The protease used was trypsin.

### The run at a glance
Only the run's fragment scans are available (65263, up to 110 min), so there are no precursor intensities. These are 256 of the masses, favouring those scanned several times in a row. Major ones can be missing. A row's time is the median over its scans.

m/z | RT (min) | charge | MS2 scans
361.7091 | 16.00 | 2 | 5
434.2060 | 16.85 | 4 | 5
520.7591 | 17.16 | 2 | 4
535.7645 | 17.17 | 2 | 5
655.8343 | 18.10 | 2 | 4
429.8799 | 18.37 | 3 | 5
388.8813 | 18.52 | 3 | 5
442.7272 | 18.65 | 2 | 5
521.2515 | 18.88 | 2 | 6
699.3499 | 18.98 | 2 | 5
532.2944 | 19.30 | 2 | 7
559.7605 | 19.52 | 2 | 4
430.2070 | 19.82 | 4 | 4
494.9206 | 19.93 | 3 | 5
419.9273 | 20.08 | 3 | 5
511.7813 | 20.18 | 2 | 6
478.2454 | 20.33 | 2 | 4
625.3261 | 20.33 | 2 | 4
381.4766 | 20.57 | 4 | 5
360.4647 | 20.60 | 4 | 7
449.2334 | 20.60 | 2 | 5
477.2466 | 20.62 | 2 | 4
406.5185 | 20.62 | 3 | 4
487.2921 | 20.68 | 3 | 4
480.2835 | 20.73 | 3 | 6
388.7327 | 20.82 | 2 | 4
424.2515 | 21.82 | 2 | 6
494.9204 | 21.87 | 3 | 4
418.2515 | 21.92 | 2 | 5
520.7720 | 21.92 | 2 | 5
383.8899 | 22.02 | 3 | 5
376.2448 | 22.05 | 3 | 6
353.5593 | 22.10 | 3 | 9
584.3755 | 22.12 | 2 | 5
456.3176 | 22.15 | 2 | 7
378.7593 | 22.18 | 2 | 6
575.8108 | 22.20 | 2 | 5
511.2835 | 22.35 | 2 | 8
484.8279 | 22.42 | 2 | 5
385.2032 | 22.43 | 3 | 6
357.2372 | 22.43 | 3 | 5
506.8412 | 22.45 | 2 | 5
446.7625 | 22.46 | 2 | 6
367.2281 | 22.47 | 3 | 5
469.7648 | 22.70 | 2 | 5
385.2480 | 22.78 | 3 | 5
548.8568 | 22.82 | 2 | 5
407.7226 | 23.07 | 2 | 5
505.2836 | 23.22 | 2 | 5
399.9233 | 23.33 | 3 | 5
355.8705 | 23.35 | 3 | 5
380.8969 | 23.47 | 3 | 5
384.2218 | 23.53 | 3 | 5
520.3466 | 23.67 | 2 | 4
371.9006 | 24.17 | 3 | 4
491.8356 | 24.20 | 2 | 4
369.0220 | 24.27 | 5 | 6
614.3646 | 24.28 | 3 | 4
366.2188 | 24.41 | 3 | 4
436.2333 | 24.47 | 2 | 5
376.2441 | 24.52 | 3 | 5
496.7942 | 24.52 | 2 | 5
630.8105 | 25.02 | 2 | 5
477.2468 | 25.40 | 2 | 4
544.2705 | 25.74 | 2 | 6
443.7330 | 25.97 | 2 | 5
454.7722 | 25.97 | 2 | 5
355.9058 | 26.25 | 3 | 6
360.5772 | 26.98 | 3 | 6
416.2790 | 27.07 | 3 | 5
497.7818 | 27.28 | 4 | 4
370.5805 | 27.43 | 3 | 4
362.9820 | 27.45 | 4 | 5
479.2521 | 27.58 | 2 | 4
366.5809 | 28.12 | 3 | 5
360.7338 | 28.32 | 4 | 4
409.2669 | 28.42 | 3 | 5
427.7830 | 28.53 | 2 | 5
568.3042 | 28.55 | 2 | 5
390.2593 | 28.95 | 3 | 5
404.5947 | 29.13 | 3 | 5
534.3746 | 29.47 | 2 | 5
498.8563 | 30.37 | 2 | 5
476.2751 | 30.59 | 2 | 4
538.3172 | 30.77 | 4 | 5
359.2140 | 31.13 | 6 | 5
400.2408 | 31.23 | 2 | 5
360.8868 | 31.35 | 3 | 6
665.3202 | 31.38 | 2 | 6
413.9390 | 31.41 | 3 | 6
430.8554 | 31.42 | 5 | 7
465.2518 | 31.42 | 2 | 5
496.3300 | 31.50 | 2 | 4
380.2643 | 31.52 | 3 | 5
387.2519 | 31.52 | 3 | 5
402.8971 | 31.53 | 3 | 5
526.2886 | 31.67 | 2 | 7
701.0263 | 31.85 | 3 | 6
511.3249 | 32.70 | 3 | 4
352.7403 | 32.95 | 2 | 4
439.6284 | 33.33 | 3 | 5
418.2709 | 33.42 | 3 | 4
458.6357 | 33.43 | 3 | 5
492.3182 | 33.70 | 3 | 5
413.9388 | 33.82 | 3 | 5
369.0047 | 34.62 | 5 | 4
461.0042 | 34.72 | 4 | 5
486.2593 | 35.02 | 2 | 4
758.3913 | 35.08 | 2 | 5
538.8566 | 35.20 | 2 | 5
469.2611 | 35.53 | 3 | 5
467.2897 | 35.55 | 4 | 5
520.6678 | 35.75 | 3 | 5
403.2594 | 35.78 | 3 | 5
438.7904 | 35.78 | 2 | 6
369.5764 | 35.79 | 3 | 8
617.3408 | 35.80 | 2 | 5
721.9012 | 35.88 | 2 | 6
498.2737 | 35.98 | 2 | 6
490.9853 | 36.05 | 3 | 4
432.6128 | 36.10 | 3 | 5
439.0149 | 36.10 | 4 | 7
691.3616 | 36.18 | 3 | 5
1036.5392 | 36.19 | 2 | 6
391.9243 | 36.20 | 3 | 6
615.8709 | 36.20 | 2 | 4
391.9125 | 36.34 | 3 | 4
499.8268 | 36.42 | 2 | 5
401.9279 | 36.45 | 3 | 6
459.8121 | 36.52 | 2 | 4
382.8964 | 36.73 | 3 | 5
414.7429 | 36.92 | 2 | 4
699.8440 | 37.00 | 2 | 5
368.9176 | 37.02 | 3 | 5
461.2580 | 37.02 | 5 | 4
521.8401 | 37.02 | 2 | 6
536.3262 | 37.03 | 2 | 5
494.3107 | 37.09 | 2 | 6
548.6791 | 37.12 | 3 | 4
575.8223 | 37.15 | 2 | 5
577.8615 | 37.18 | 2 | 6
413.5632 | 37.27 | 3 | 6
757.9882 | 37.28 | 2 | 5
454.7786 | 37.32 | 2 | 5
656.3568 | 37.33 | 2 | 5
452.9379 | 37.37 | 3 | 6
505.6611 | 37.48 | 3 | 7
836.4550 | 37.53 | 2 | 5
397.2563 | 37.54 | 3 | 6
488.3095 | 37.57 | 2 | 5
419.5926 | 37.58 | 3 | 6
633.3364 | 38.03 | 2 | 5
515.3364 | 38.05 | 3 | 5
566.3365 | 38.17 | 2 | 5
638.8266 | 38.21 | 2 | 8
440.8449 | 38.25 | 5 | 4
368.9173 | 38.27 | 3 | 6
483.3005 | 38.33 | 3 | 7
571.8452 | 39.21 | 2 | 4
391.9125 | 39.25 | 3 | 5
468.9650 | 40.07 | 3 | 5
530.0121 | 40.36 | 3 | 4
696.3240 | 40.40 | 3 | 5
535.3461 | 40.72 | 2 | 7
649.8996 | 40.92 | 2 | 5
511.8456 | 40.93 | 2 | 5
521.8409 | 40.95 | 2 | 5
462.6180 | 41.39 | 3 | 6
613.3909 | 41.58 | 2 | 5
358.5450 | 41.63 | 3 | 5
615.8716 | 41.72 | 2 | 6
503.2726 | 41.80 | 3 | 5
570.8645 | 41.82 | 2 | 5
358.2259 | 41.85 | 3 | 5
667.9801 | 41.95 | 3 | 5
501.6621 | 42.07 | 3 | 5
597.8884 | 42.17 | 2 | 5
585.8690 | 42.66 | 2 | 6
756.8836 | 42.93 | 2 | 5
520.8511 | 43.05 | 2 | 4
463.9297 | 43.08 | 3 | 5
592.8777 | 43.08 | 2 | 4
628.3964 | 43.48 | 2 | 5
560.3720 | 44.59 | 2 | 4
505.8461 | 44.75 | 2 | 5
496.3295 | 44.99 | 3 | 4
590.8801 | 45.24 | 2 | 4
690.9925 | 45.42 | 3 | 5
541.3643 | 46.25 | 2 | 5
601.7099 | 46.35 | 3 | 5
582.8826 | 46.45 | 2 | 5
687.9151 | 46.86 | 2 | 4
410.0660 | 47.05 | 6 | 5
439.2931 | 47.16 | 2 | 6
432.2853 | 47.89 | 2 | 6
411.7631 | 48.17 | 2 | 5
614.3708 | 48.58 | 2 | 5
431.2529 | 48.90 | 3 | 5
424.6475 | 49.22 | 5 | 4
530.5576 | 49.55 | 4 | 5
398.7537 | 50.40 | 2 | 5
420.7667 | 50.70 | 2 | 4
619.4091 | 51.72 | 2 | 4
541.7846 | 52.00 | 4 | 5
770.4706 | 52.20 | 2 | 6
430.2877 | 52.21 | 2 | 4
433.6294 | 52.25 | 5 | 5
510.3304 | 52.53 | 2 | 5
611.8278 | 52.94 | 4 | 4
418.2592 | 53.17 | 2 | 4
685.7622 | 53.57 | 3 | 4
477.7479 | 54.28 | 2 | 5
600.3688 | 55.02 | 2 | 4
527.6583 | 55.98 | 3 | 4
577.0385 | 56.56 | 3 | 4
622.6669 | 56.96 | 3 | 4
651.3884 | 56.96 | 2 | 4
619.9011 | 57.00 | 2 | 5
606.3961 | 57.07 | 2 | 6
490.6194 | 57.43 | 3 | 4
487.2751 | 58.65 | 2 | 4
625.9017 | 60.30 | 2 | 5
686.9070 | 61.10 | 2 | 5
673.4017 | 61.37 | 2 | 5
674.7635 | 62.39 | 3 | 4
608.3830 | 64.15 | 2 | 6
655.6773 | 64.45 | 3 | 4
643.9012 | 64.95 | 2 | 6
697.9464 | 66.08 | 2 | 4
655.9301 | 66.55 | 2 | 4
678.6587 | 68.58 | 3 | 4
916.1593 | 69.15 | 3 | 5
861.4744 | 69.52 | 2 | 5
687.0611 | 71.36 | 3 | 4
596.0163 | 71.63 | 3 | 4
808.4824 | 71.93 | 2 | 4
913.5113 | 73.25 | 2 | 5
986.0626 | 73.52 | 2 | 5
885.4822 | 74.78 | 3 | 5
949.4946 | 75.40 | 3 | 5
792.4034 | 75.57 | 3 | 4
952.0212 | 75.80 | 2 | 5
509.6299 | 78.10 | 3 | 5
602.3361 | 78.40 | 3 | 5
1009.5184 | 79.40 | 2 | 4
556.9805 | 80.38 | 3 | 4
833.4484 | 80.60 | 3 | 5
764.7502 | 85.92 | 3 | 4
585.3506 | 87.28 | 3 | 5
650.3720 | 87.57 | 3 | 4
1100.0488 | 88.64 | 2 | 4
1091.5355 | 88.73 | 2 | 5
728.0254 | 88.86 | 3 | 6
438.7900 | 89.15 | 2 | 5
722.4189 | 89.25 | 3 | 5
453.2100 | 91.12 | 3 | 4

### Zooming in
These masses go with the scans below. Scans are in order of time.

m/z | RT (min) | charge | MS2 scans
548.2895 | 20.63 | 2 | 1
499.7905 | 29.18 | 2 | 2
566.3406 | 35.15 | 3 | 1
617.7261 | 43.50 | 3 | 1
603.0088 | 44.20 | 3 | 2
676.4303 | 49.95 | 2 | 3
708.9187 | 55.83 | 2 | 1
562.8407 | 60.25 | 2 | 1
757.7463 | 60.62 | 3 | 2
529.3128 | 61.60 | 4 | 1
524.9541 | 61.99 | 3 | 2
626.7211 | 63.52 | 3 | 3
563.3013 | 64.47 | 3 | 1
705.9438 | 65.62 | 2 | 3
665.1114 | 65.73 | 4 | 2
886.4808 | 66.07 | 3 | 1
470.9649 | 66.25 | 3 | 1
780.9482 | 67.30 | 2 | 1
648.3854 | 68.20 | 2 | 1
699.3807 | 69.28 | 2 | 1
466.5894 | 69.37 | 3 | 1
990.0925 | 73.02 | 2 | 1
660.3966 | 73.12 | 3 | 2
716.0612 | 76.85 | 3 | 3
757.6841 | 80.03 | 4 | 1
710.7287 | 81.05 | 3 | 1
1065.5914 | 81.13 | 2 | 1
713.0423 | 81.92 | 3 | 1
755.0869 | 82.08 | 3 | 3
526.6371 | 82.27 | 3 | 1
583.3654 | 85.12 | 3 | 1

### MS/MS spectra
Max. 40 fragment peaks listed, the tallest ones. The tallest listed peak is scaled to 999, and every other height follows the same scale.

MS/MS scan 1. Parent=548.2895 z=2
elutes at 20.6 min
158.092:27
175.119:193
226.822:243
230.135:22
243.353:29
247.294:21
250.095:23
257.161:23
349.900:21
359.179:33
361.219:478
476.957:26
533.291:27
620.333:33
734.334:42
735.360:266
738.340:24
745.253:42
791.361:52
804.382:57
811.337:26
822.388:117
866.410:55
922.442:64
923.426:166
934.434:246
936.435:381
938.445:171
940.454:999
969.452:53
Labelled peaks:
| m/z | ion |
|---|---|
| 361.219 | y3 |
| 735.360 | b6 |
| 175.119 | y1 |
| 822.388 | b7 |
| 804.382 | b7-H2O |
| 734.334 | y8 |
| 620.333 | b5 |
| 158.092 | y1-NH3 |
| 533.291 | b4 |
| 257.161 | y2-NH3 |
Leading candidate: [TMTpro]-GGGGSDSVR - 0.99

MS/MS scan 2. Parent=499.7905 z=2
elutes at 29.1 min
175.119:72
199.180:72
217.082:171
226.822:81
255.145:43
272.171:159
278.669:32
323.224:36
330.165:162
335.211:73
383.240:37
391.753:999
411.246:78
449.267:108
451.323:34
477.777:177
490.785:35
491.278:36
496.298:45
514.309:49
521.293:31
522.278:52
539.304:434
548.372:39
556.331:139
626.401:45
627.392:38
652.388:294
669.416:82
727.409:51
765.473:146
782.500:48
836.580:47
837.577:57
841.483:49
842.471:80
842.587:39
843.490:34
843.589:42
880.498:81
Labelled peaks: nothing assigned
Leading candidate: unassigned

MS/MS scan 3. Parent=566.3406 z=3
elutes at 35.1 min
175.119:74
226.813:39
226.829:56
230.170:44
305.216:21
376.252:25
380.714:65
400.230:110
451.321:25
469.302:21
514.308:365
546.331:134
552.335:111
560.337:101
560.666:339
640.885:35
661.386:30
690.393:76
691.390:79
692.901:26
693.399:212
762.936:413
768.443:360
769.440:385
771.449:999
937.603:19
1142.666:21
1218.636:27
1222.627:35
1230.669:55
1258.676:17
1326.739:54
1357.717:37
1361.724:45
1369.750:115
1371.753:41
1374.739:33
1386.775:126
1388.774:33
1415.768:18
Labelled peaks:
| m/z | ion |
|---|---|
| 560.666 | precursor-NH3^3 |
| 400.230 | y3 |
| 560.337 | precursor-H2O^3 |
| 175.119 | y1 |
| 380.714 | y6^2 |
| 640.885 | b6-NH3^2 |
| 661.386 | y8^2 |
| 376.252 | b1 |
| 469.302 | b3^2 |
| 305.216 | cleaved tag |
| 937.603 | b3 |
Leading candidate: [TMTpro]-AK[TMTpro]EFGRPQR - 0.95

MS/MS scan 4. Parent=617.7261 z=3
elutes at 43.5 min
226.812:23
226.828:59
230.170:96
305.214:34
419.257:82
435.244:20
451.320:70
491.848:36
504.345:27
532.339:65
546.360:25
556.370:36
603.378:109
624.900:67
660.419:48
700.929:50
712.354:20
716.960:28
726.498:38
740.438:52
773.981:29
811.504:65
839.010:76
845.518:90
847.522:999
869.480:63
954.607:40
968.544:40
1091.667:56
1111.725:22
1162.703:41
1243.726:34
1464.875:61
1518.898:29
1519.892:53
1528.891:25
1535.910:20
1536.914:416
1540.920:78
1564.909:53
Labelled peaks:
| m/z | ion |
|---|---|
| 603.378 | b3 |
| 419.257 | b1 |
| 451.320 | y1 |
| 624.900 | y5^2 |
| 532.339 | b2 |
| 869.480 | b5 |
| 740.438 | b4 |
| 700.929 | b7^2 |
| 660.419 | y6^2 |
| 968.544 | b6 |
| 556.370 | y4^2 |
| 491.848 | y3^2 |
| 305.214 | cleaved tag |
| 716.960 | y7^2 |
| 504.345 | a2 |
| 1111.725 | y4 |
| 435.244 | b5^2 |
Leading candidate: [TMTpro]-NIAHQ[Deamidated]VK[TMTpro]K[TMTpro] - 0.99

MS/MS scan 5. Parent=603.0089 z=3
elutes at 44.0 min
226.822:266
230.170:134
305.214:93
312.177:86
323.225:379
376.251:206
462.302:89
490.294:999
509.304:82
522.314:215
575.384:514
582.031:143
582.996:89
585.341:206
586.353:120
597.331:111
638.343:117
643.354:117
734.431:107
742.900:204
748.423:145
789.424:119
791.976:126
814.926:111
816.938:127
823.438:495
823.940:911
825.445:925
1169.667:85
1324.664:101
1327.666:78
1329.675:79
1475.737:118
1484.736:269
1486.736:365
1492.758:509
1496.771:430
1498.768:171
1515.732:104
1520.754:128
Labelled peaks:
| m/z | ion |
|---|---|
| 585.341 | y7^2 |
| 816.938 | b9^2 |
| 638.343 | b3 |
| 597.331 | precursor-NH3^3 |
| 305.214 | cleaved tag |
| 1169.667 | y7 |
| 509.304 | b2 |
Leading candidate: [TMTpro]-GFEAGK[TMTpro]YRDR - 0.90

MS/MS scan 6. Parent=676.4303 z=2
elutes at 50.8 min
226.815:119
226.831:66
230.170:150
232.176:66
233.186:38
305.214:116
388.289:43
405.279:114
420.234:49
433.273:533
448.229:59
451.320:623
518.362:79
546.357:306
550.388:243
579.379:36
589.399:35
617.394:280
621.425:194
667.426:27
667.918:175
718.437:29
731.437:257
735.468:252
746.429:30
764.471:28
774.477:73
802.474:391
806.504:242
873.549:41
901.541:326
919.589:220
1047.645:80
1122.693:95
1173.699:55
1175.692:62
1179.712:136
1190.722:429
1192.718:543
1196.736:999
Labelled peaks:
| m/z | ion |
|---|---|
| 451.320 | y1 |
| 433.273 | b1 |
| 802.474 | b5 |
| 901.541 | b6 |
| 546.357 | b2 |
| 617.394 | b3 |
| 731.437 | b4 |
| 735.468 | y4 |
| 550.388 | y2 |
| 806.504 | y5 |
| 919.589 | y6 |
| 621.425 | y3 |
| 667.918 | precursor-NH3^2 |
| 305.214 | cleaved tag |
| 405.279 | a1 |
| 518.362 | a2 |
| 774.477 | a5 |
| 873.549 | a6 |
| 589.399 | a3 |
| 718.437 | y4-NH3 |
| 667.426 | precursor-H2O^2 |
Leading candidate: [TMTpro]-QLANAVK[TMTpro] - 0.99

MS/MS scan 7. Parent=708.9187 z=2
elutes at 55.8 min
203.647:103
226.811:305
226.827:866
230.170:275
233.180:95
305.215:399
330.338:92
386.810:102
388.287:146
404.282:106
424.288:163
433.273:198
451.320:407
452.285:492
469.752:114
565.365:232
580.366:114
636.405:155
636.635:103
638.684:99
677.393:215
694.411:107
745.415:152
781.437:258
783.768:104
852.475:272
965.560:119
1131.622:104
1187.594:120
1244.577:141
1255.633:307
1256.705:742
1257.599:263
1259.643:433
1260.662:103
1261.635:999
Labelled peaks:
| m/z | ion |
|---|---|
| 452.285 | b1 |
| 451.320 | y1 |
| 305.215 | cleaved tag |
| 852.475 | y5 |
| 781.437 | y4 |
| 565.365 | b2 |
| 424.288 | a1 |
| 636.405 | b3 |
| 965.560 | y6 |
| 580.366 | y2 |
| 694.411 | y3 |
Leading candidate: [TMTpro]-FIASNEK[TMTpro] - 0.99

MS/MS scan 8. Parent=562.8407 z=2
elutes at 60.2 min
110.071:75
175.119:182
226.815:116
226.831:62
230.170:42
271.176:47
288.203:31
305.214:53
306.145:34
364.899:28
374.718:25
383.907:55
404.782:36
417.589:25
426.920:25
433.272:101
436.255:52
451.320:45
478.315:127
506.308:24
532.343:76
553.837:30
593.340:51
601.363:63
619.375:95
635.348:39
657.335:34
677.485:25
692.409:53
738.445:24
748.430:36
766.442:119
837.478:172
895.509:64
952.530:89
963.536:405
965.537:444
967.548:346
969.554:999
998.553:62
Labelled peaks:
| m/z | ion |
|---|---|
| 175.119 | y1 |
| 837.478 | b5 |
| 766.442 | b4 |
| 433.272 | b1 |
| 619.375 | b3 |
| 532.343 | b2 |
| 601.363 | b3-H2O |
| 305.214 | cleaved tag |
| 692.409 | y6 |
| 593.340 | y5 |
| 271.176 | y2-NH3 |
| 748.430 | b4-H2O |
| 306.145 | int SFA |
| 288.203 | y2 |
| 553.837 | precursor-H2O^2 |
| 506.308 | y4 |
| 738.445 | a4 |
Leading candidate: [TMTpro]-QVSFALR - 0.99

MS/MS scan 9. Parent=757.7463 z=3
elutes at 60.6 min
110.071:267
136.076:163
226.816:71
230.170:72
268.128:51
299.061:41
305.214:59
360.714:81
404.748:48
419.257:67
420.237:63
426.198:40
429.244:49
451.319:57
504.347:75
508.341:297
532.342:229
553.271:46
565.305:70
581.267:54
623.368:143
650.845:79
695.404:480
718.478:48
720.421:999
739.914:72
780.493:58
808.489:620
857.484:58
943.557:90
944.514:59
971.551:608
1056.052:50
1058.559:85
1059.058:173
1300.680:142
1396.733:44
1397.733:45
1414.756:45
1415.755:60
Labelled peaks:
| m/z | ion |
|---|---|
| 720.421 | y4 |
| 808.489 | b5 |
| 971.551 | b6 |
| 695.404 | b4 |
| 508.341 | y2 |
| 110.071 | immonium H |
| 532.342 | b3 |
| 136.076 | immonium Y |
| 623.368 | y3 |
| 1300.680 | y10 |
| 943.557 | a6 |
| 360.714 | y4^2 |
| 650.845 | y10^2 |
| 504.347 | a3 |
| 419.257 | b2 |
| 420.237 | y5-H2O^2 |
| 1415.755 | b11 13C |
| 305.214 | cleaved tag |
| 944.514 | y6 |
| 780.493 | a5 |
| 857.484 | y5 |
| 451.319 | y1 |
| 581.267 | int PSTASH |
| 429.244 | y5^2 |
| 1414.756 | b11 |
| 1397.733 | b11-H2O 13C |
| 1396.733 | b11-H2O |
Leading candidate: [TMTpro]-GGIYLYPSTASHPDGK[TMTpro] - 0.99

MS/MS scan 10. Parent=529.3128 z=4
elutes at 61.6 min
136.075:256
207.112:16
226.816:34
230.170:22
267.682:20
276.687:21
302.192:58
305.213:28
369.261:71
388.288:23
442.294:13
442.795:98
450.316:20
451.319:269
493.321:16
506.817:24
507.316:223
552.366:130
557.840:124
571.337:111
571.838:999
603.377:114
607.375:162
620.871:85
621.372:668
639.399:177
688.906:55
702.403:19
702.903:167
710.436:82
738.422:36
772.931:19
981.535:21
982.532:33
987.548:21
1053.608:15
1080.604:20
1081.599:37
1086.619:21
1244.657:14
Labelled peaks:
| m/z | ion |
|---|---|
| 571.838 | b4^2 |
| 621.372 | b5^2 |
| 451.319 | y1 |
| 136.075 | immonium Y |
| 507.316 | b3^2 |
| 639.399 | y3 |
| 702.903 | b6^2 |
| 552.366 | y2 |
| 442.795 | b2^2 |
| 710.436 | y4 |
| 369.261 | b1^2 |
| 738.422 | b7^2 |
| 305.213 | cleaved tag |
| 276.687 | y2^2 |
| 267.682 | y2-H2O^2 |
| 772.931 | b8-H2O^2 |
Leading candidate: [TMTpro]-K[TMTpro]FEEVYASTK[TMTpro] - 0.99

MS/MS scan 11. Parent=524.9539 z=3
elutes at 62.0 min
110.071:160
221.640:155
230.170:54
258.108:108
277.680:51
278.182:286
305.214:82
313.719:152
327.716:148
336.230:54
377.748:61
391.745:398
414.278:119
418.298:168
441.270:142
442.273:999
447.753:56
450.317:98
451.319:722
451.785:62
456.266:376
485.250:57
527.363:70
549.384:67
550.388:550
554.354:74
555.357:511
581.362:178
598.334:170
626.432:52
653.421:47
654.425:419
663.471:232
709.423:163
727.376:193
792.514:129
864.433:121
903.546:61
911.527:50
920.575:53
Labelled peaks:
| m/z | ion |
|---|---|
| 727.376 | y5 |
| 581.362 | b2 |
| 598.334 | y4 |
| 418.298 | b1 |
| 709.423 | b3 |
| 110.071 | immonium H |
| 864.433 | y6 |
| 305.214 | cleaved tag |
| 485.250 | y3 |
Leading candidate: [TMTpro]-LYQHELYFR - 0.99
Probable co-eluting peptide: [TMTpro]-HLVQELVK[TMTpro] (3+), giving y1 451.319, y2 550.388, b2 555.357, b3 654.425, y3 663.471, y4 792.514, b5 911.527, y5 920.575

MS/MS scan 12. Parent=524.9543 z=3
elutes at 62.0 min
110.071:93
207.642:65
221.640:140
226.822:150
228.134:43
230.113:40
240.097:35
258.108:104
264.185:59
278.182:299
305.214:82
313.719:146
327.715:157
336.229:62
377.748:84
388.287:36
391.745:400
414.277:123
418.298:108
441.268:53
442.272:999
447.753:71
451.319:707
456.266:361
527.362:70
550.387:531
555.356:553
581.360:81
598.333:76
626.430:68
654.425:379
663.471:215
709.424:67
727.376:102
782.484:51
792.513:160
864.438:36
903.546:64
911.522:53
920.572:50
The same precursor as scan 11 and at about the same time. The peaks in common include scan 11's b1, b2, b3, y4, y5 and y6.
Labelled peaks:
| m/z | ion |
|---|---|
| 418.298 | b1 |
| 727.376 | y5 |
| 110.071 | immonium H |
| 305.214 | cleaved tag |
| 581.360 | b2 |
| 598.333 | y4 |
| 709.424 | b3 |
| 864.438 | y6 |
Leading candidate: [TMTpro]-LYQHELYFR - 0.90
Probable co-eluting peptide: [TMTpro]-HLVQELVK[TMTpro] (3+), giving y1 451.319, y2 550.387, b2 555.356, b3 654.425, y3 663.471, b4 782.484, y4 792.513, b5 911.522, y5 920.572

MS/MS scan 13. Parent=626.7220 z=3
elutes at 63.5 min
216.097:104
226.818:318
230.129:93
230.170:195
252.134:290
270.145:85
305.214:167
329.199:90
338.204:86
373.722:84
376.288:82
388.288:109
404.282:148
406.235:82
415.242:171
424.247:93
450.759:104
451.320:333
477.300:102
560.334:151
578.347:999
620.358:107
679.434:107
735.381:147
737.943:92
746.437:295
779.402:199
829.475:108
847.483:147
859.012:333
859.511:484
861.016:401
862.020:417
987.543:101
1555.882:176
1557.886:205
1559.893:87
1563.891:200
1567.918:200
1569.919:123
Labelled peaks:
| m/z | ion |
|---|---|
| 451.320 | y1 |
| 305.214 | cleaved tag |
| 404.282 | b1 |
| 735.381 | b4 |
| 620.358 | b3 |
| 737.943 | y7^2 |
| 376.288 | a1 |
Leading candidate: [TMTpro]-VTDDFIK[TMTpro]K[TMTpro] - 0.90

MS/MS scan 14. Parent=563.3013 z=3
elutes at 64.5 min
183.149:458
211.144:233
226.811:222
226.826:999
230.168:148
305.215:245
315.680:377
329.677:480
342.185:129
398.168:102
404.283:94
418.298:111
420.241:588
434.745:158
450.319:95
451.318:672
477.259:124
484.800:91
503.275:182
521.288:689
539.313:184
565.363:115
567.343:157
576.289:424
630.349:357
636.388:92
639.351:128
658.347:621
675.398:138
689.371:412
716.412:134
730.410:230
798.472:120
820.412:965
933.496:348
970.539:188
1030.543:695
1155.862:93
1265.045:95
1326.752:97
Labelled peaks:
| m/z | ion |
|---|---|
| 820.412 | y7 |
| 1030.543 | y9 |
| 521.288 | b2 |
| 658.347 | b3 |
| 420.241 | b1 |
| 329.677 | b3^2 |
| 183.149 | int PI-CO |
| 576.289 | y5 |
| 689.371 | y6 |
| 630.349 | a3 |
| 933.496 | y8 |
| 305.215 | cleaved tag |
| 211.144 | int PI |
| 503.275 | b2-H2O |
| 434.745 | b5^2 |
| 342.185 | int PIM |
Leading candidate: [TMTpro]-DTHPIMLGSWAR - 0.99

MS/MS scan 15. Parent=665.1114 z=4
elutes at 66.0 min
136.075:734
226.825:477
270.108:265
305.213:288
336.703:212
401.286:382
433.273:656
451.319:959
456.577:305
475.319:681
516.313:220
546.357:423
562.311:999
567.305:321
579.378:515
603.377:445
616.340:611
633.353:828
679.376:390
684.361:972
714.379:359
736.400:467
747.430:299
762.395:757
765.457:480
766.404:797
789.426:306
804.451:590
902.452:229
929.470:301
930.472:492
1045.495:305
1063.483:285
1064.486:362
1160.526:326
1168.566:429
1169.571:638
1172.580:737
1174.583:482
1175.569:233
Labelled peaks:
| m/z | ion |
|---|---|
| 451.319 | y1 |
| 475.319 | b2 |
| 804.451 | b7 |
| 579.378 | y2 |
| 765.457 | y3 |
| 736.400 | y10^2 |
| 603.377 | b4 |
| 546.357 | b3 |
| 747.430 | b6 |
| 305.213 | cleaved tag |
| 270.108 | int GPD |
Leading candidate: [TMTpro]-GLAGSGGPDGITGPHSNIWQK[TMTpro] - 0.90
Probable co-eluting peptide: [TMTpro]-QEAEADDYSYDLLR (3+), giving y3 401.286, y4 516.313, b2 562.311, b3 633.353, y5 679.376, b4 762.395, y6 766.404, y7 929.470, b7 1063.483

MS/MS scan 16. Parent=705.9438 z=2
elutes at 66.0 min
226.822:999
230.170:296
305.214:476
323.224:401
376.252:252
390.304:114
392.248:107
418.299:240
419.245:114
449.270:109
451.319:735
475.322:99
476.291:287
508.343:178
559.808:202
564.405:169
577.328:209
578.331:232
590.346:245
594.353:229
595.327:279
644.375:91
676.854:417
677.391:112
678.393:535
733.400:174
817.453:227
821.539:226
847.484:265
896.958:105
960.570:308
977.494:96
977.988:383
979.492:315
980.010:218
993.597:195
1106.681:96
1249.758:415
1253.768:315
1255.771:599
Labelled peaks:
| m/z | ion |
|---|---|
| 451.319 | y1 |
| 305.214 | cleaved tag |
| 960.570 | b7 |
| 847.484 | b6 |
| 590.346 | b3 |
| 418.299 | b1 |
| 821.539 | y5 |
| 993.597 | y7 |
| 564.405 | y2 |
| 390.304 | a1 |
| 475.322 | b2 |
Leading candidate: [TMTpro]-LGDGSLIK[TMTpro] - 0.95

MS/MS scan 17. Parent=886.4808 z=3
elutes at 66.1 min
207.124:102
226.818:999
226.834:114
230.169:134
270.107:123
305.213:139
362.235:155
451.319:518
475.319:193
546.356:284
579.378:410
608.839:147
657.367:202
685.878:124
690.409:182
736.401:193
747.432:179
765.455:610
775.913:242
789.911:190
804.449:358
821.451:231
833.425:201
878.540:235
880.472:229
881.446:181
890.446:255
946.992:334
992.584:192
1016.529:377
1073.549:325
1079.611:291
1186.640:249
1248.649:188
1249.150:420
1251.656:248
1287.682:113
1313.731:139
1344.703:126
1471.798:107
Same neutral mass as scan 15, in a different charge state and at about the same time. Shared peaks include scan 15's b2, b3, b6, b7, y1, y2, y3 and y10^2.
Labelled peaks:
| m/z | ion |
|---|---|
| 765.455 | y3 |
| 451.319 | y1 |
| 579.378 | y2 |
| 1016.529 | b9 |
| 804.449 | b7 |
| 946.992 | b18^2 |
| 1073.549 | b10 |
| 1079.611 | y6 |
| 546.356 | b3 |
| 890.446 | b17^2 |
| 1186.640 | b11 |
| 878.540 | y4 |
| 821.451 | y12^2 |
| 880.472 | precursor-H2O^3 |
| 657.367 | y8^2 |
| 833.425 | b16^2 |
| 475.319 | b2 |
| 736.401 | y10^2 |
| 992.584 | y5 |
| 789.911 | b15^2 |
| 690.409 | b5 |
| 881.446 | b17-H2O^2 |
| 747.432 | b6 |
| 362.235 | b1 |
| 608.839 | y7^2 |
| 1313.731 | y8 |
| 305.213 | cleaved tag |
| 1344.703 | b13 |
| 685.878 | y9^2 |
| 270.107 | int GPD |
| 1287.682 | b12 |
| 1471.798 | y10 |
Leading candidate: [TMTpro]-GLAGSGGPDGITGPHSNIWQK[TMTpro] - 0.99

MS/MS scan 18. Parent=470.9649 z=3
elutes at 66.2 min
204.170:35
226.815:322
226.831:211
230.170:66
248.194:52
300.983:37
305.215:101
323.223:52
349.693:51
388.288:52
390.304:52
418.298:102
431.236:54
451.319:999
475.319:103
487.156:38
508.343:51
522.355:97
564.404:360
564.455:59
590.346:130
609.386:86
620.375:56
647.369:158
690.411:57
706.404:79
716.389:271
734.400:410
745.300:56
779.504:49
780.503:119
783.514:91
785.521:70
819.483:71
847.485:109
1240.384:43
Same neutral mass as scan 16, in a different charge state and at about the same time. The peaks in common include that scan's b1, b2, b3, b6, y1 and y2.
Labelled peaks:
| m/z | ion |
|---|---|
| 451.319 | y1 |
| 734.400 | b5 |
| 564.404 | y2 |
| 716.389 | b5-H2O |
| 647.369 | b4 |
| 590.346 | b3 |
| 847.485 | b6 |
| 475.319 | b2 |
| 418.298 | b1 |
| 305.215 | cleaved tag |
| 706.404 | a5 |
| 390.304 | a1 |
Leading candidate: [TMTpro]-LGDGSLIK[TMTpro] - 0.99

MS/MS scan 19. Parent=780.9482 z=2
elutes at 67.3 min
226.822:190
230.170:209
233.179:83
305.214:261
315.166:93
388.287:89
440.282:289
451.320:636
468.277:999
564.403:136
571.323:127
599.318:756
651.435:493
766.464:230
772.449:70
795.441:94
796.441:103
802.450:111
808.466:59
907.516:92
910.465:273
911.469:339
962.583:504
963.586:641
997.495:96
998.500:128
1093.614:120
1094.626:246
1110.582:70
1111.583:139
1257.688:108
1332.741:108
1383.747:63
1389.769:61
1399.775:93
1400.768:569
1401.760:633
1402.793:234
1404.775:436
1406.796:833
Labelled peaks:
| m/z | ion |
|---|---|
| 468.277 | b1 |
| 599.318 | b2 |
| 451.320 | y1 |
| 962.583 | y6 |
| 651.435 | y3 |
| 440.282 | a1 |
| 910.465 | b5 |
| 305.214 | cleaved tag |
| 766.464 | y4 |
| 564.403 | y2 |
| 571.323 | a2 |
| 1093.614 | y7 |
| 997.495 | b6 |
| 795.441 | b4 |
| 1110.582 | b7 |
Leading candidate: [TMTpro]-YMPVDSIK[TMTpro] - 0.99

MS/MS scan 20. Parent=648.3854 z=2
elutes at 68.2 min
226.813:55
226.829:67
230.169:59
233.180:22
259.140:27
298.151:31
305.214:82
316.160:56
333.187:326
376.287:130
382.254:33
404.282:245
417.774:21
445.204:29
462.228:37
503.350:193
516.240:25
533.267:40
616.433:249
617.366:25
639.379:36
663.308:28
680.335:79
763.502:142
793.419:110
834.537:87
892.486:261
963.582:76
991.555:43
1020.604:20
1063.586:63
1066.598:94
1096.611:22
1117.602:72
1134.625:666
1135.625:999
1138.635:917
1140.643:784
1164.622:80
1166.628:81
Labelled peaks:
| m/z | ion |
|---|---|
| 333.187 | y3 |
| 892.486 | y8 |
| 616.433 | b3 |
| 404.282 | b1 |
| 503.350 | b2 |
| 763.502 | b4 |
| 376.287 | a1 |
| 793.419 | y7 |
| 834.537 | b5 |
| 305.214 | cleaved tag |
| 680.335 | y6 |
| 963.582 | b6 |
| 316.160 | y3-NH3 |
| 533.267 | y5 |
| 462.228 | y4 |
| 639.379 | precursor-H2O^2 |
| 445.204 | y4-NH3 |
| 663.308 | y6-NH3 |
| 259.140 | y2-NH3 |
| 516.240 | y5-NH3 |
| 1020.604 | b7 |
Leading candidate: [TMTpro]-VVIFAEGTR - 0.99

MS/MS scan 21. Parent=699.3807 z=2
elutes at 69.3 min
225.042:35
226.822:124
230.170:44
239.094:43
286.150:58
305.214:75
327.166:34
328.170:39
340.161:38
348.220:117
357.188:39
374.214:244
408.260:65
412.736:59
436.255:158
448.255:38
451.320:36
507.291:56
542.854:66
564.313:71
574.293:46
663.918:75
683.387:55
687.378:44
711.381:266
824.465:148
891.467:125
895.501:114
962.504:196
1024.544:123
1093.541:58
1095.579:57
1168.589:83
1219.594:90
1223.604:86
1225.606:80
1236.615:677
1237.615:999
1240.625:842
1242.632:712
Labelled peaks:
| m/z | ion |
|---|---|
| 711.381 | b4 |
| 374.214 | y3 |
| 962.504 | y9 |
| 436.255 | b1 |
| 824.465 | b5 |
| 891.467 | y8 |
| 1024.544 | b7 |
| 895.501 | b6 |
| 305.214 | cleaved tag |
| 564.313 | b3 |
| 408.260 | a1 |
| 286.150 | y2-NH3 |
| 1095.579 | b8 |
| 507.291 | b2 |
| 683.387 | a4 |
| 574.293 | y5 |
| 687.378 | y6 |
| 357.188 | y3-NH3 |
Leading candidate: [TMTpro]-MAGFLAEAQR - 0.99

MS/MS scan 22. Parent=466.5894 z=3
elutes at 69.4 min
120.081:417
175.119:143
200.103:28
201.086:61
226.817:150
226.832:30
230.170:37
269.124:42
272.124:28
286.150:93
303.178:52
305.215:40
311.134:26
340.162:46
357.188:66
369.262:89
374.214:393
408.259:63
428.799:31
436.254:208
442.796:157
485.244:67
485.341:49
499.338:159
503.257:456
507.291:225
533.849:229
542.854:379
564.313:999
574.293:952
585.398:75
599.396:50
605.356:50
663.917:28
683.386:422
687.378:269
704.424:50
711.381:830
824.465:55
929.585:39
The same neutral mass as scan 21, in a different charge state and at about the same time. Recurring here: scan 21's b1, b2, b3, b4, b5, y3, y5 and y6.
Labelled peaks:
| m/z | ion |
|---|---|
| 564.313 | b3 |
| 574.293 | y5 |
| 711.381 | b4 |
| 503.257 | y4 |
| 683.386 | a4 |
| 120.081 | immonium F |
| 374.214 | y3 |
| 687.378 | y6 |
| 507.291 | b2 |
| 436.254 | b1 |
| 175.119 | y1 |
| 286.150 | y2-NH3 |
| 485.244 | y4-H2O |
| 357.188 | y3-NH3 |
| 408.259 | a1 |
| 201.086 | int AE |
| 824.465 | b5 |
| 303.178 | y2 |
| 305.215 | cleaved tag |
| 200.103 | int AQ |
| 272.124 | int AEA |
Leading candidate: [TMTpro]-MAGFLAEAQR - 0.99

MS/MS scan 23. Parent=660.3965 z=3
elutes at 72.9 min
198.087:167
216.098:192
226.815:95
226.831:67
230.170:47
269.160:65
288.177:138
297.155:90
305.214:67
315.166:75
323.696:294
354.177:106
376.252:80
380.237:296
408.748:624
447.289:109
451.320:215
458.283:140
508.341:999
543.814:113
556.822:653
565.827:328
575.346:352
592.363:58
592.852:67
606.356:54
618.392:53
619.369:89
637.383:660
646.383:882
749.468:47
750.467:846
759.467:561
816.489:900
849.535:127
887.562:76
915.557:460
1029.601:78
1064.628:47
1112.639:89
Labelled peaks:
| m/z | ion |
|---|---|
| 508.341 | y2 |
| 816.489 | b6 |
| 646.383 | b4 |
| 750.467 | y4 |
| 637.383 | y3 |
| 759.467 | b5 |
| 915.557 | b7 |
| 575.346 | b3 |
| 451.320 | y1 |
| 216.098 | int NT |
| 198.087 | int NT-H2O |
| 849.535 | y5 |
| 447.289 | b2 |
| 297.155 | int VNT-H2O |
| 619.369 | y3-H2O |
| 1112.639 | b9-H2O |
| 376.252 | b1 |
| 1029.601 | b8 |
| 887.562 | a7 |
| 315.166 | int VNT |
| 305.214 | cleaved tag |
| 618.392 | a4 |
| 1064.628 | y7 |
Leading candidate: [TMTpro]-AAQALGVNTVLEGK[TMTpro] - 0.99

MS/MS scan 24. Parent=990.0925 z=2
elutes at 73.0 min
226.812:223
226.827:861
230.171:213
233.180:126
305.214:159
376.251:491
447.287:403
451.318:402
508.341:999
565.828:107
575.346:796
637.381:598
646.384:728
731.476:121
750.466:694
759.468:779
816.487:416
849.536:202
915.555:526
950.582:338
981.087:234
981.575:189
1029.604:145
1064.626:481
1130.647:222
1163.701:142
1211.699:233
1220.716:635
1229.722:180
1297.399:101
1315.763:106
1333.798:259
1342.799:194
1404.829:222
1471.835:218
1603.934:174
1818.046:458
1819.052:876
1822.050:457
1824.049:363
Same neutral mass as scan 23, at another charge and at about the same time. The peaks in common include that scan's b7, b8, y1, y2, y3, y4, y5 and y7.
Labelled peaks:
| m/z | ion |
|---|---|
| 508.341 | y2 |
| 575.346 | b3 |
| 759.468 | b5 |
| 646.384 | b4 |
| 750.466 | y4 |
| 1220.716 | y9 |
| 637.381 | y3 |
| 915.555 | b7 |
| 376.251 | b1 |
| 1064.626 | y7 |
| 816.487 | b6 |
| 447.287 | b2 |
| 451.318 | y1 |
| 950.582 | y6 |
| 1333.798 | y10 |
| 981.087 | precursor-H2O^2 |
| 1211.699 | b10-H2O |
| 1130.647 | b9 |
| 1404.829 | y11 |
| 1471.835 | b12 |
| 849.536 | y5 |
| 1342.799 | b11 |
| 981.575 | precursor-NH3^2 |
| 1229.722 | b10 |
| 1603.934 | y13 |
| 305.214 | cleaved tag |
| 1029.604 | b8 |
| 1163.701 | y8 |
| 731.476 | a5 |
Leading candidate: [TMTpro]-AAQALGVNTVLEGK[TMTpro] - 0.99

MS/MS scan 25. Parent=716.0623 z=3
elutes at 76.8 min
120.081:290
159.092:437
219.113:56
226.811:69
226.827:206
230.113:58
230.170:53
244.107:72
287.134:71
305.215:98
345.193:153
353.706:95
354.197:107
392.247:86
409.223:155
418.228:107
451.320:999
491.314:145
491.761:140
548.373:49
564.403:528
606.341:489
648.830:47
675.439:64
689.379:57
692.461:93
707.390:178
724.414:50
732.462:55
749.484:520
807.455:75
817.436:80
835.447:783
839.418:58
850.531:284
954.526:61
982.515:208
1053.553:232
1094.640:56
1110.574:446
Labelled peaks:
| m/z | ion |
|---|---|
| 451.320 | y1 |
| 835.447 | b5 |
| 564.403 | y2 |
| 749.484 | y4 |
| 606.341 | b3 |
| 1110.574 | b8 |
| 159.092 | immonium W |
| 120.081 | immonium F |
| 850.531 | y5 |
| 1053.553 | b7 |
| 982.515 | b6 |
| 707.390 | b4 |
| 491.314 | b2 |
| 305.215 | cleaved tag |
| 692.461 | y3 |
| 392.247 | b1 |
| 817.436 | b5-H2O |
| 807.455 | a5 |
| 244.107 | int GW |
| 287.134 | int TGQ |
| 675.439 | y3-NH3 |
| 954.526 | a6 |
| 230.113 | int TQ |
| 689.379 | b4-H2O |
| 219.113 | int FA |
| 732.462 | y4-NH3 |
Leading candidate: [TMTpro]-SVDTQFAGWTGQLK[TMTpro] - 0.99

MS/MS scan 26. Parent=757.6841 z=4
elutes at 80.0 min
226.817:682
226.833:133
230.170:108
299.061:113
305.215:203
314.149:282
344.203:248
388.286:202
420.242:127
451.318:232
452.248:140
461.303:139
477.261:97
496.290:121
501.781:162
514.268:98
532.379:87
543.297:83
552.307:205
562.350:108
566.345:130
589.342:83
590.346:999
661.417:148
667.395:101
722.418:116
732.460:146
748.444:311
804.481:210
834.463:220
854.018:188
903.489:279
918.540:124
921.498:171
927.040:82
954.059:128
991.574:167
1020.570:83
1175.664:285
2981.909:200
Labelled peaks:
| m/z | ion |
|---|---|
| 590.346 | b3 |
| 1175.664 | y8 |
| 903.489 | b6-H2O |
| 451.318 | y1 |
| 834.463 | b5 |
| 804.481 | y9^2 |
| 305.215 | cleaved tag |
| 854.018 | y10^2 |
| 921.498 | b6 |
| 991.574 | y6 |
| 661.417 | int EVK[TMTpro] |
| 732.460 | int AEVK[TMTpro] |
| 566.345 | y2 |
| 954.059 | y12^2 |
| 420.242 | b1 |
| 918.540 | y11^2 |
| 496.290 | y6^2 |
| 562.350 | a3 |
| 667.395 | y3 |
| 477.261 | b2 |
| 532.379 | int VK[TMTpro] |
| 1020.570 | b7 |
| 927.040 | b12^2 |
Leading candidate: [TMTpro]-N[Deamidated]GLPFSVTAEVK[TMTpro]PSPLNTDK[TMTpro] - 0.99

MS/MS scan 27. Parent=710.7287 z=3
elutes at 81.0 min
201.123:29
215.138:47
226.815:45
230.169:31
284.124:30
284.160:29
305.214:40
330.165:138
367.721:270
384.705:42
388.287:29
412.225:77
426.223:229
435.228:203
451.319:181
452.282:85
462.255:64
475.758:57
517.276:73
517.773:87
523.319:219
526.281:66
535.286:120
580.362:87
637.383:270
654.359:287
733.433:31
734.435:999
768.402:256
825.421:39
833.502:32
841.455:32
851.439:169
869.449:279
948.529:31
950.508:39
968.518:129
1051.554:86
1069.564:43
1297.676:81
Labelled peaks:
| m/z | ion |
|---|---|
| 734.435 | y4 |
| 654.359 | b3 |
| 869.449 | b5 |
| 367.721 | y4^2 |
| 637.383 | y3 |
| 768.402 | b4 |
| 523.319 | b2 |
| 451.319 | y1 |
| 851.439 | b5-H2O |
| 330.165 | int TLD |
| 968.518 | b6 |
| 580.362 | y2 |
| 1051.554 | b7-H2O |
| 452.282 | b1 |
| 1297.676 | b9 |
| 215.138 | int TL |
| 1069.564 | b7 |
| 305.214 | cleaved tag |
| 950.508 | b6-H2O |
| 841.455 | a5 |
| 833.502 | y5 |
| 948.529 | y6 |
| 284.124 | int PGE |
| 201.123 | int TV |
Leading candidate: [TMTpro]-FAMNTVTLDVPGEK[TMTpro] - 0.99

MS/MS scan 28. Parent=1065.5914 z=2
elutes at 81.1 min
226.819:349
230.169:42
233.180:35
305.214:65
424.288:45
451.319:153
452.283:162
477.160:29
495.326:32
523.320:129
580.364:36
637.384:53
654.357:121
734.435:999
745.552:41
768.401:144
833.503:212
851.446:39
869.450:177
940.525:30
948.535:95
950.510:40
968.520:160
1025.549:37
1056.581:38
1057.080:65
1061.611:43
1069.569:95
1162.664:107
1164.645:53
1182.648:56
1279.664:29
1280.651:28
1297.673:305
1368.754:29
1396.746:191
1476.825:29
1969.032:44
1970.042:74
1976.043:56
The same neutral mass as scan 27, at another charge and at about the same time. The peaks in common include that scan's b7, b9, y1, y2, y3, y4, y5 and y6.
Labelled peaks:
| m/z | ion |
|---|---|
| 734.435 | y4 |
| 1297.673 | b9 |
| 833.503 | y5 |
| 1396.746 | b10 |
| 869.450 | b5 |
| 452.283 | b1 |
| 968.520 | b6 |
| 451.319 | y1 |
| 768.401 | b4 |
| 523.320 | b2 |
| 654.357 | b3 |
| 1162.664 | y8 |
| 948.535 | y6 |
| 1069.569 | b7 |
| 305.214 | cleaved tag |
| 1057.080 | precursor-NH3^2 |
| 1182.648 | b8 |
| 637.384 | y3 |
| 1164.645 | b8-H2O |
| 424.288 | a1 |
| 1061.611 | y7 |
| 950.510 | b6-H2O |
| 851.446 | b5-H2O |
| 1056.581 | precursor-H2O^2 |
| 580.364 | y2 |
| 495.326 | a2 |
| 940.525 | a6 |
| 1368.754 | a10 |
| 1476.825 | y11 |
| 1279.664 | b9-H2O |
| 1280.651 | b9-NH3 |
Leading candidate: [TMTpro]-FAMNTVTLDVPGEK[TMTpro] - 0.99

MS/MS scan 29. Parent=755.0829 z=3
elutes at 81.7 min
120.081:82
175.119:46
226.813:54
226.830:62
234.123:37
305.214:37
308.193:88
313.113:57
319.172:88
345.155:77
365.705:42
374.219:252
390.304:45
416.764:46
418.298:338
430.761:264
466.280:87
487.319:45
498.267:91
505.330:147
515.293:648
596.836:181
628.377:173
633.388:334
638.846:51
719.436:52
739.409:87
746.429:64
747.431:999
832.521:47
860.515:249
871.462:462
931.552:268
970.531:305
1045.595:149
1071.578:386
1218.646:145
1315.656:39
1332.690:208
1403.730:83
Labelled peaks:
| m/z | ion |
|---|---|
| 747.431 | b4 |
| 515.293 | y5 |
| 871.462 | y8 |
| 1071.578 | y10 |
| 418.298 | b1 |
| 633.388 | b3 |
| 970.531 | y9 |
| 931.552 | b6 |
| 860.515 | b5 |
| 1332.690 | y12 |
| 628.377 | y6 |
| 1045.595 | b7 |
| 505.330 | b2 |
| 1218.646 | y11 |
| 498.267 | y5-NH3 |
| 319.172 | y3 |
| 739.409 | y7-NH3 |
| 1403.730 | y13 |
| 120.081 | immonium F |
| 719.436 | a4 |
| 832.521 | a5 |
| 175.119 | y1 |
| 487.319 | b2-H2O |
| 390.304 | a1 |
| 1315.656 | y12-NH3 |
| 305.214 | cleaved tag |
Leading candidate: [TMTpro]-ISQNLANFTVDQLPVGSR - 0.99

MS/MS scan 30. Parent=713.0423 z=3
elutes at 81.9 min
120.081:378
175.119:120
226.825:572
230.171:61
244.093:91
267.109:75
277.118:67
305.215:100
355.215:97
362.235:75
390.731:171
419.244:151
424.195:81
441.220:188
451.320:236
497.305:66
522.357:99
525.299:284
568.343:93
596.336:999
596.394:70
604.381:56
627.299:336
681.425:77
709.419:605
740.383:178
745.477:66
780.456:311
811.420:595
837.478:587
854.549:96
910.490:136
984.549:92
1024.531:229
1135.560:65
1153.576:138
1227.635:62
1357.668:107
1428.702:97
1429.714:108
Labelled peaks:
| m/z | ion |
|---|---|
| 596.336 | b3 |
| 709.419 | b4 |
| 811.420 | y6 |
| 837.478 | b6 |
| 120.081 | immonium F |
| 627.299 | y4 |
| 780.456 | b5 |
| 525.299 | b2 |
| 1024.531 | y8 |
| 441.220 | y3 |
| 740.383 | y5 |
| 1153.576 | y9 |
| 910.490 | y7 |
| 175.119 | y1 |
| 1429.714 | y12 13C |
| 1357.668 | y11 |
| 305.215 | cleaved tag |
| 1428.702 | y12 |
| 568.343 | a3 |
| 984.549 | b7 |
| 244.093 | int EN |
| 424.195 | y3-NH3 |
| 681.425 | a4 |
| 362.235 | b1 |
| 267.109 | int HE |
| 277.118 | int FE |
| 497.305 | a2 |
| 1135.560 | y9-H2O |
| 1227.635 | b9 |
Leading candidate: [TMTpro]-GYAIAGFENVALWHER - 0.99

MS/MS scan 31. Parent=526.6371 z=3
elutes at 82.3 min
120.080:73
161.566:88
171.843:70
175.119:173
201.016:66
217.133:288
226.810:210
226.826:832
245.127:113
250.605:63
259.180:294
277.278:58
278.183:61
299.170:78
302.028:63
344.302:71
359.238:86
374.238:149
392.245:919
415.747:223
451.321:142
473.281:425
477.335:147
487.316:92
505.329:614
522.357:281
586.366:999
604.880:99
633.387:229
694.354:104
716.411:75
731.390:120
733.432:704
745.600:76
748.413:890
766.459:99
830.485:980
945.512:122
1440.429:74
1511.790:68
Labelled peaks:
| m/z | ion |
|---|---|
| 586.366 | y5 |
| 830.485 | y7 |
| 392.245 | b1 |
| 748.413 | b4 |
| 733.432 | y6 |
| 505.329 | b2 |
| 473.281 | y4 |
| 217.133 | int PF-CO |
| 633.387 | b3 |
| 415.747 | y7^2 |
| 175.119 | y1 |
| 477.335 | a2 |
| 945.512 | y8 |
| 731.390 | b4-NH3 |
| 245.127 | int PF |
| 487.316 | b2-H2O |
| 359.238 | y3 |
| 299.170 | int LNA |
| 716.411 | y6-NH3 |
| 120.080 | immonium F |
Leading candidate: [TMTpro]-SLQDPFLNALR - 0.99

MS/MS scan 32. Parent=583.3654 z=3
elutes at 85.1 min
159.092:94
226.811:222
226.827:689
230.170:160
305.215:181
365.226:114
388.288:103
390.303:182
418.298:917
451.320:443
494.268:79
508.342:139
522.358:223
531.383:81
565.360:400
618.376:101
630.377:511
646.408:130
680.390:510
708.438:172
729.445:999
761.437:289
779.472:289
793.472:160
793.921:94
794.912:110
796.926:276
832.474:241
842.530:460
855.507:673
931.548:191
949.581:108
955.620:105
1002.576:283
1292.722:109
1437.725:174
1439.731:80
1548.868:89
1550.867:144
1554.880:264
Labelled peaks:
| m/z | ion |
|---|---|
| 729.445 | b4 |
| 418.298 | b1 |
| 630.377 | b3 |
| 680.390 | y4 |
| 842.530 | b5 |
| 451.320 | y1 |
| 565.360 | y3 |
| 390.303 | a1 |
| 305.215 | cleaved tag |
| 793.472 | y5 |
| 508.342 | y2 |
| 955.620 | b6 |
Leading candidate: [TMTpro]-IPDVILIDGGK[TMTpro] - 0.99

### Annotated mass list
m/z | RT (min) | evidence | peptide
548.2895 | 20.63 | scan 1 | [TMTpro]-GGGGSDSVR
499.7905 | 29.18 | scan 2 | unlabelled
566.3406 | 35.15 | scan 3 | [TMTpro]-AK[TMTpro]EFGRPQR
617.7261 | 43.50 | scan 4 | [TMTpro]-NIAHQ[Deamidated]VK[TMTpro]K[TMTpro]
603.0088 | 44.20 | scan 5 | [TMTpro]-GFEAGK[TMTpro]YRDR
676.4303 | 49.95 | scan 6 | [TMTpro]-QLANAVK[TMTpro]
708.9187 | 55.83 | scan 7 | [TMTpro]-FIASNEK[TMTpro]
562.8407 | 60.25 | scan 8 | [TMTpro]-QVSFALR
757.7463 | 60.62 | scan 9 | [TMTpro]-GGIYLYPSTASHPDGK[TMTpro]
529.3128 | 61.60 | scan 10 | [TMTpro]-K[TMTpro]FEEVYASTK[TMTpro]
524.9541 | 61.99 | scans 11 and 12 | [TMTpro]-LYQHELYFR
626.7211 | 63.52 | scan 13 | [TMTpro]-VTDDFIK[TMTpro]K[TMTpro]
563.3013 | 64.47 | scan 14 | [TMTpro]-DTHPIMLGSWAR
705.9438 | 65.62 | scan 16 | [TMTpro]-LGDGSLIK[TMTpro]
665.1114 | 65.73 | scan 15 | [TMTpro]-GLAGSGGPDGITGPHSNIWQK[TMTpro]
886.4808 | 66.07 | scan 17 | [TMTpro]-GLAGSGGPDGITGPHSNIWQK[TMTpro]
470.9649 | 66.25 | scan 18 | [TMTpro]-LGDGSLIK[TMTpro]
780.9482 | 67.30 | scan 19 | [TMTpro]-YMPVDSIK[TMTpro]
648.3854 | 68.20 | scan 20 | [TMTpro]-VVIFAEGTR
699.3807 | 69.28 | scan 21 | [TMTpro]-MAGFLAEAQR
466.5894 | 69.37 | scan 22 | [TMTpro]-MAGFLAEAQR
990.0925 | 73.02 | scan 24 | [TMTpro]-AAQALGVNTVLEGK[TMTpro]
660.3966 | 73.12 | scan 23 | [TMTpro]-AAQALGVNTVLEGK[TMTpro]
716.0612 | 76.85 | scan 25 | [TMTpro]-SVDTQFAGWTGQLK[TMTpro]
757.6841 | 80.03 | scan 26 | [TMTpro]-N[Deamidated]GLPFSVTAEVK[TMTpro]PSPLNTDK[TMTpro]
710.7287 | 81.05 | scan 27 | [TMTpro]-FAMNTVTLDVPGEK[TMTpro]
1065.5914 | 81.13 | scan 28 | [TMTpro]-FAMNTVTLDVPGEK[TMTpro]
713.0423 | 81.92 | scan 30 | [TMTpro]-GYAIAGFENVALWHER
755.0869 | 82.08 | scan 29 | [TMTpro]-ISQNLANFTVDQLPVGSR
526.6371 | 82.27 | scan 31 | [TMTpro]-SLQDPFLNALR
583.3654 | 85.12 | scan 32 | [TMTpro]-IPDVILIDGGK[TMTpro]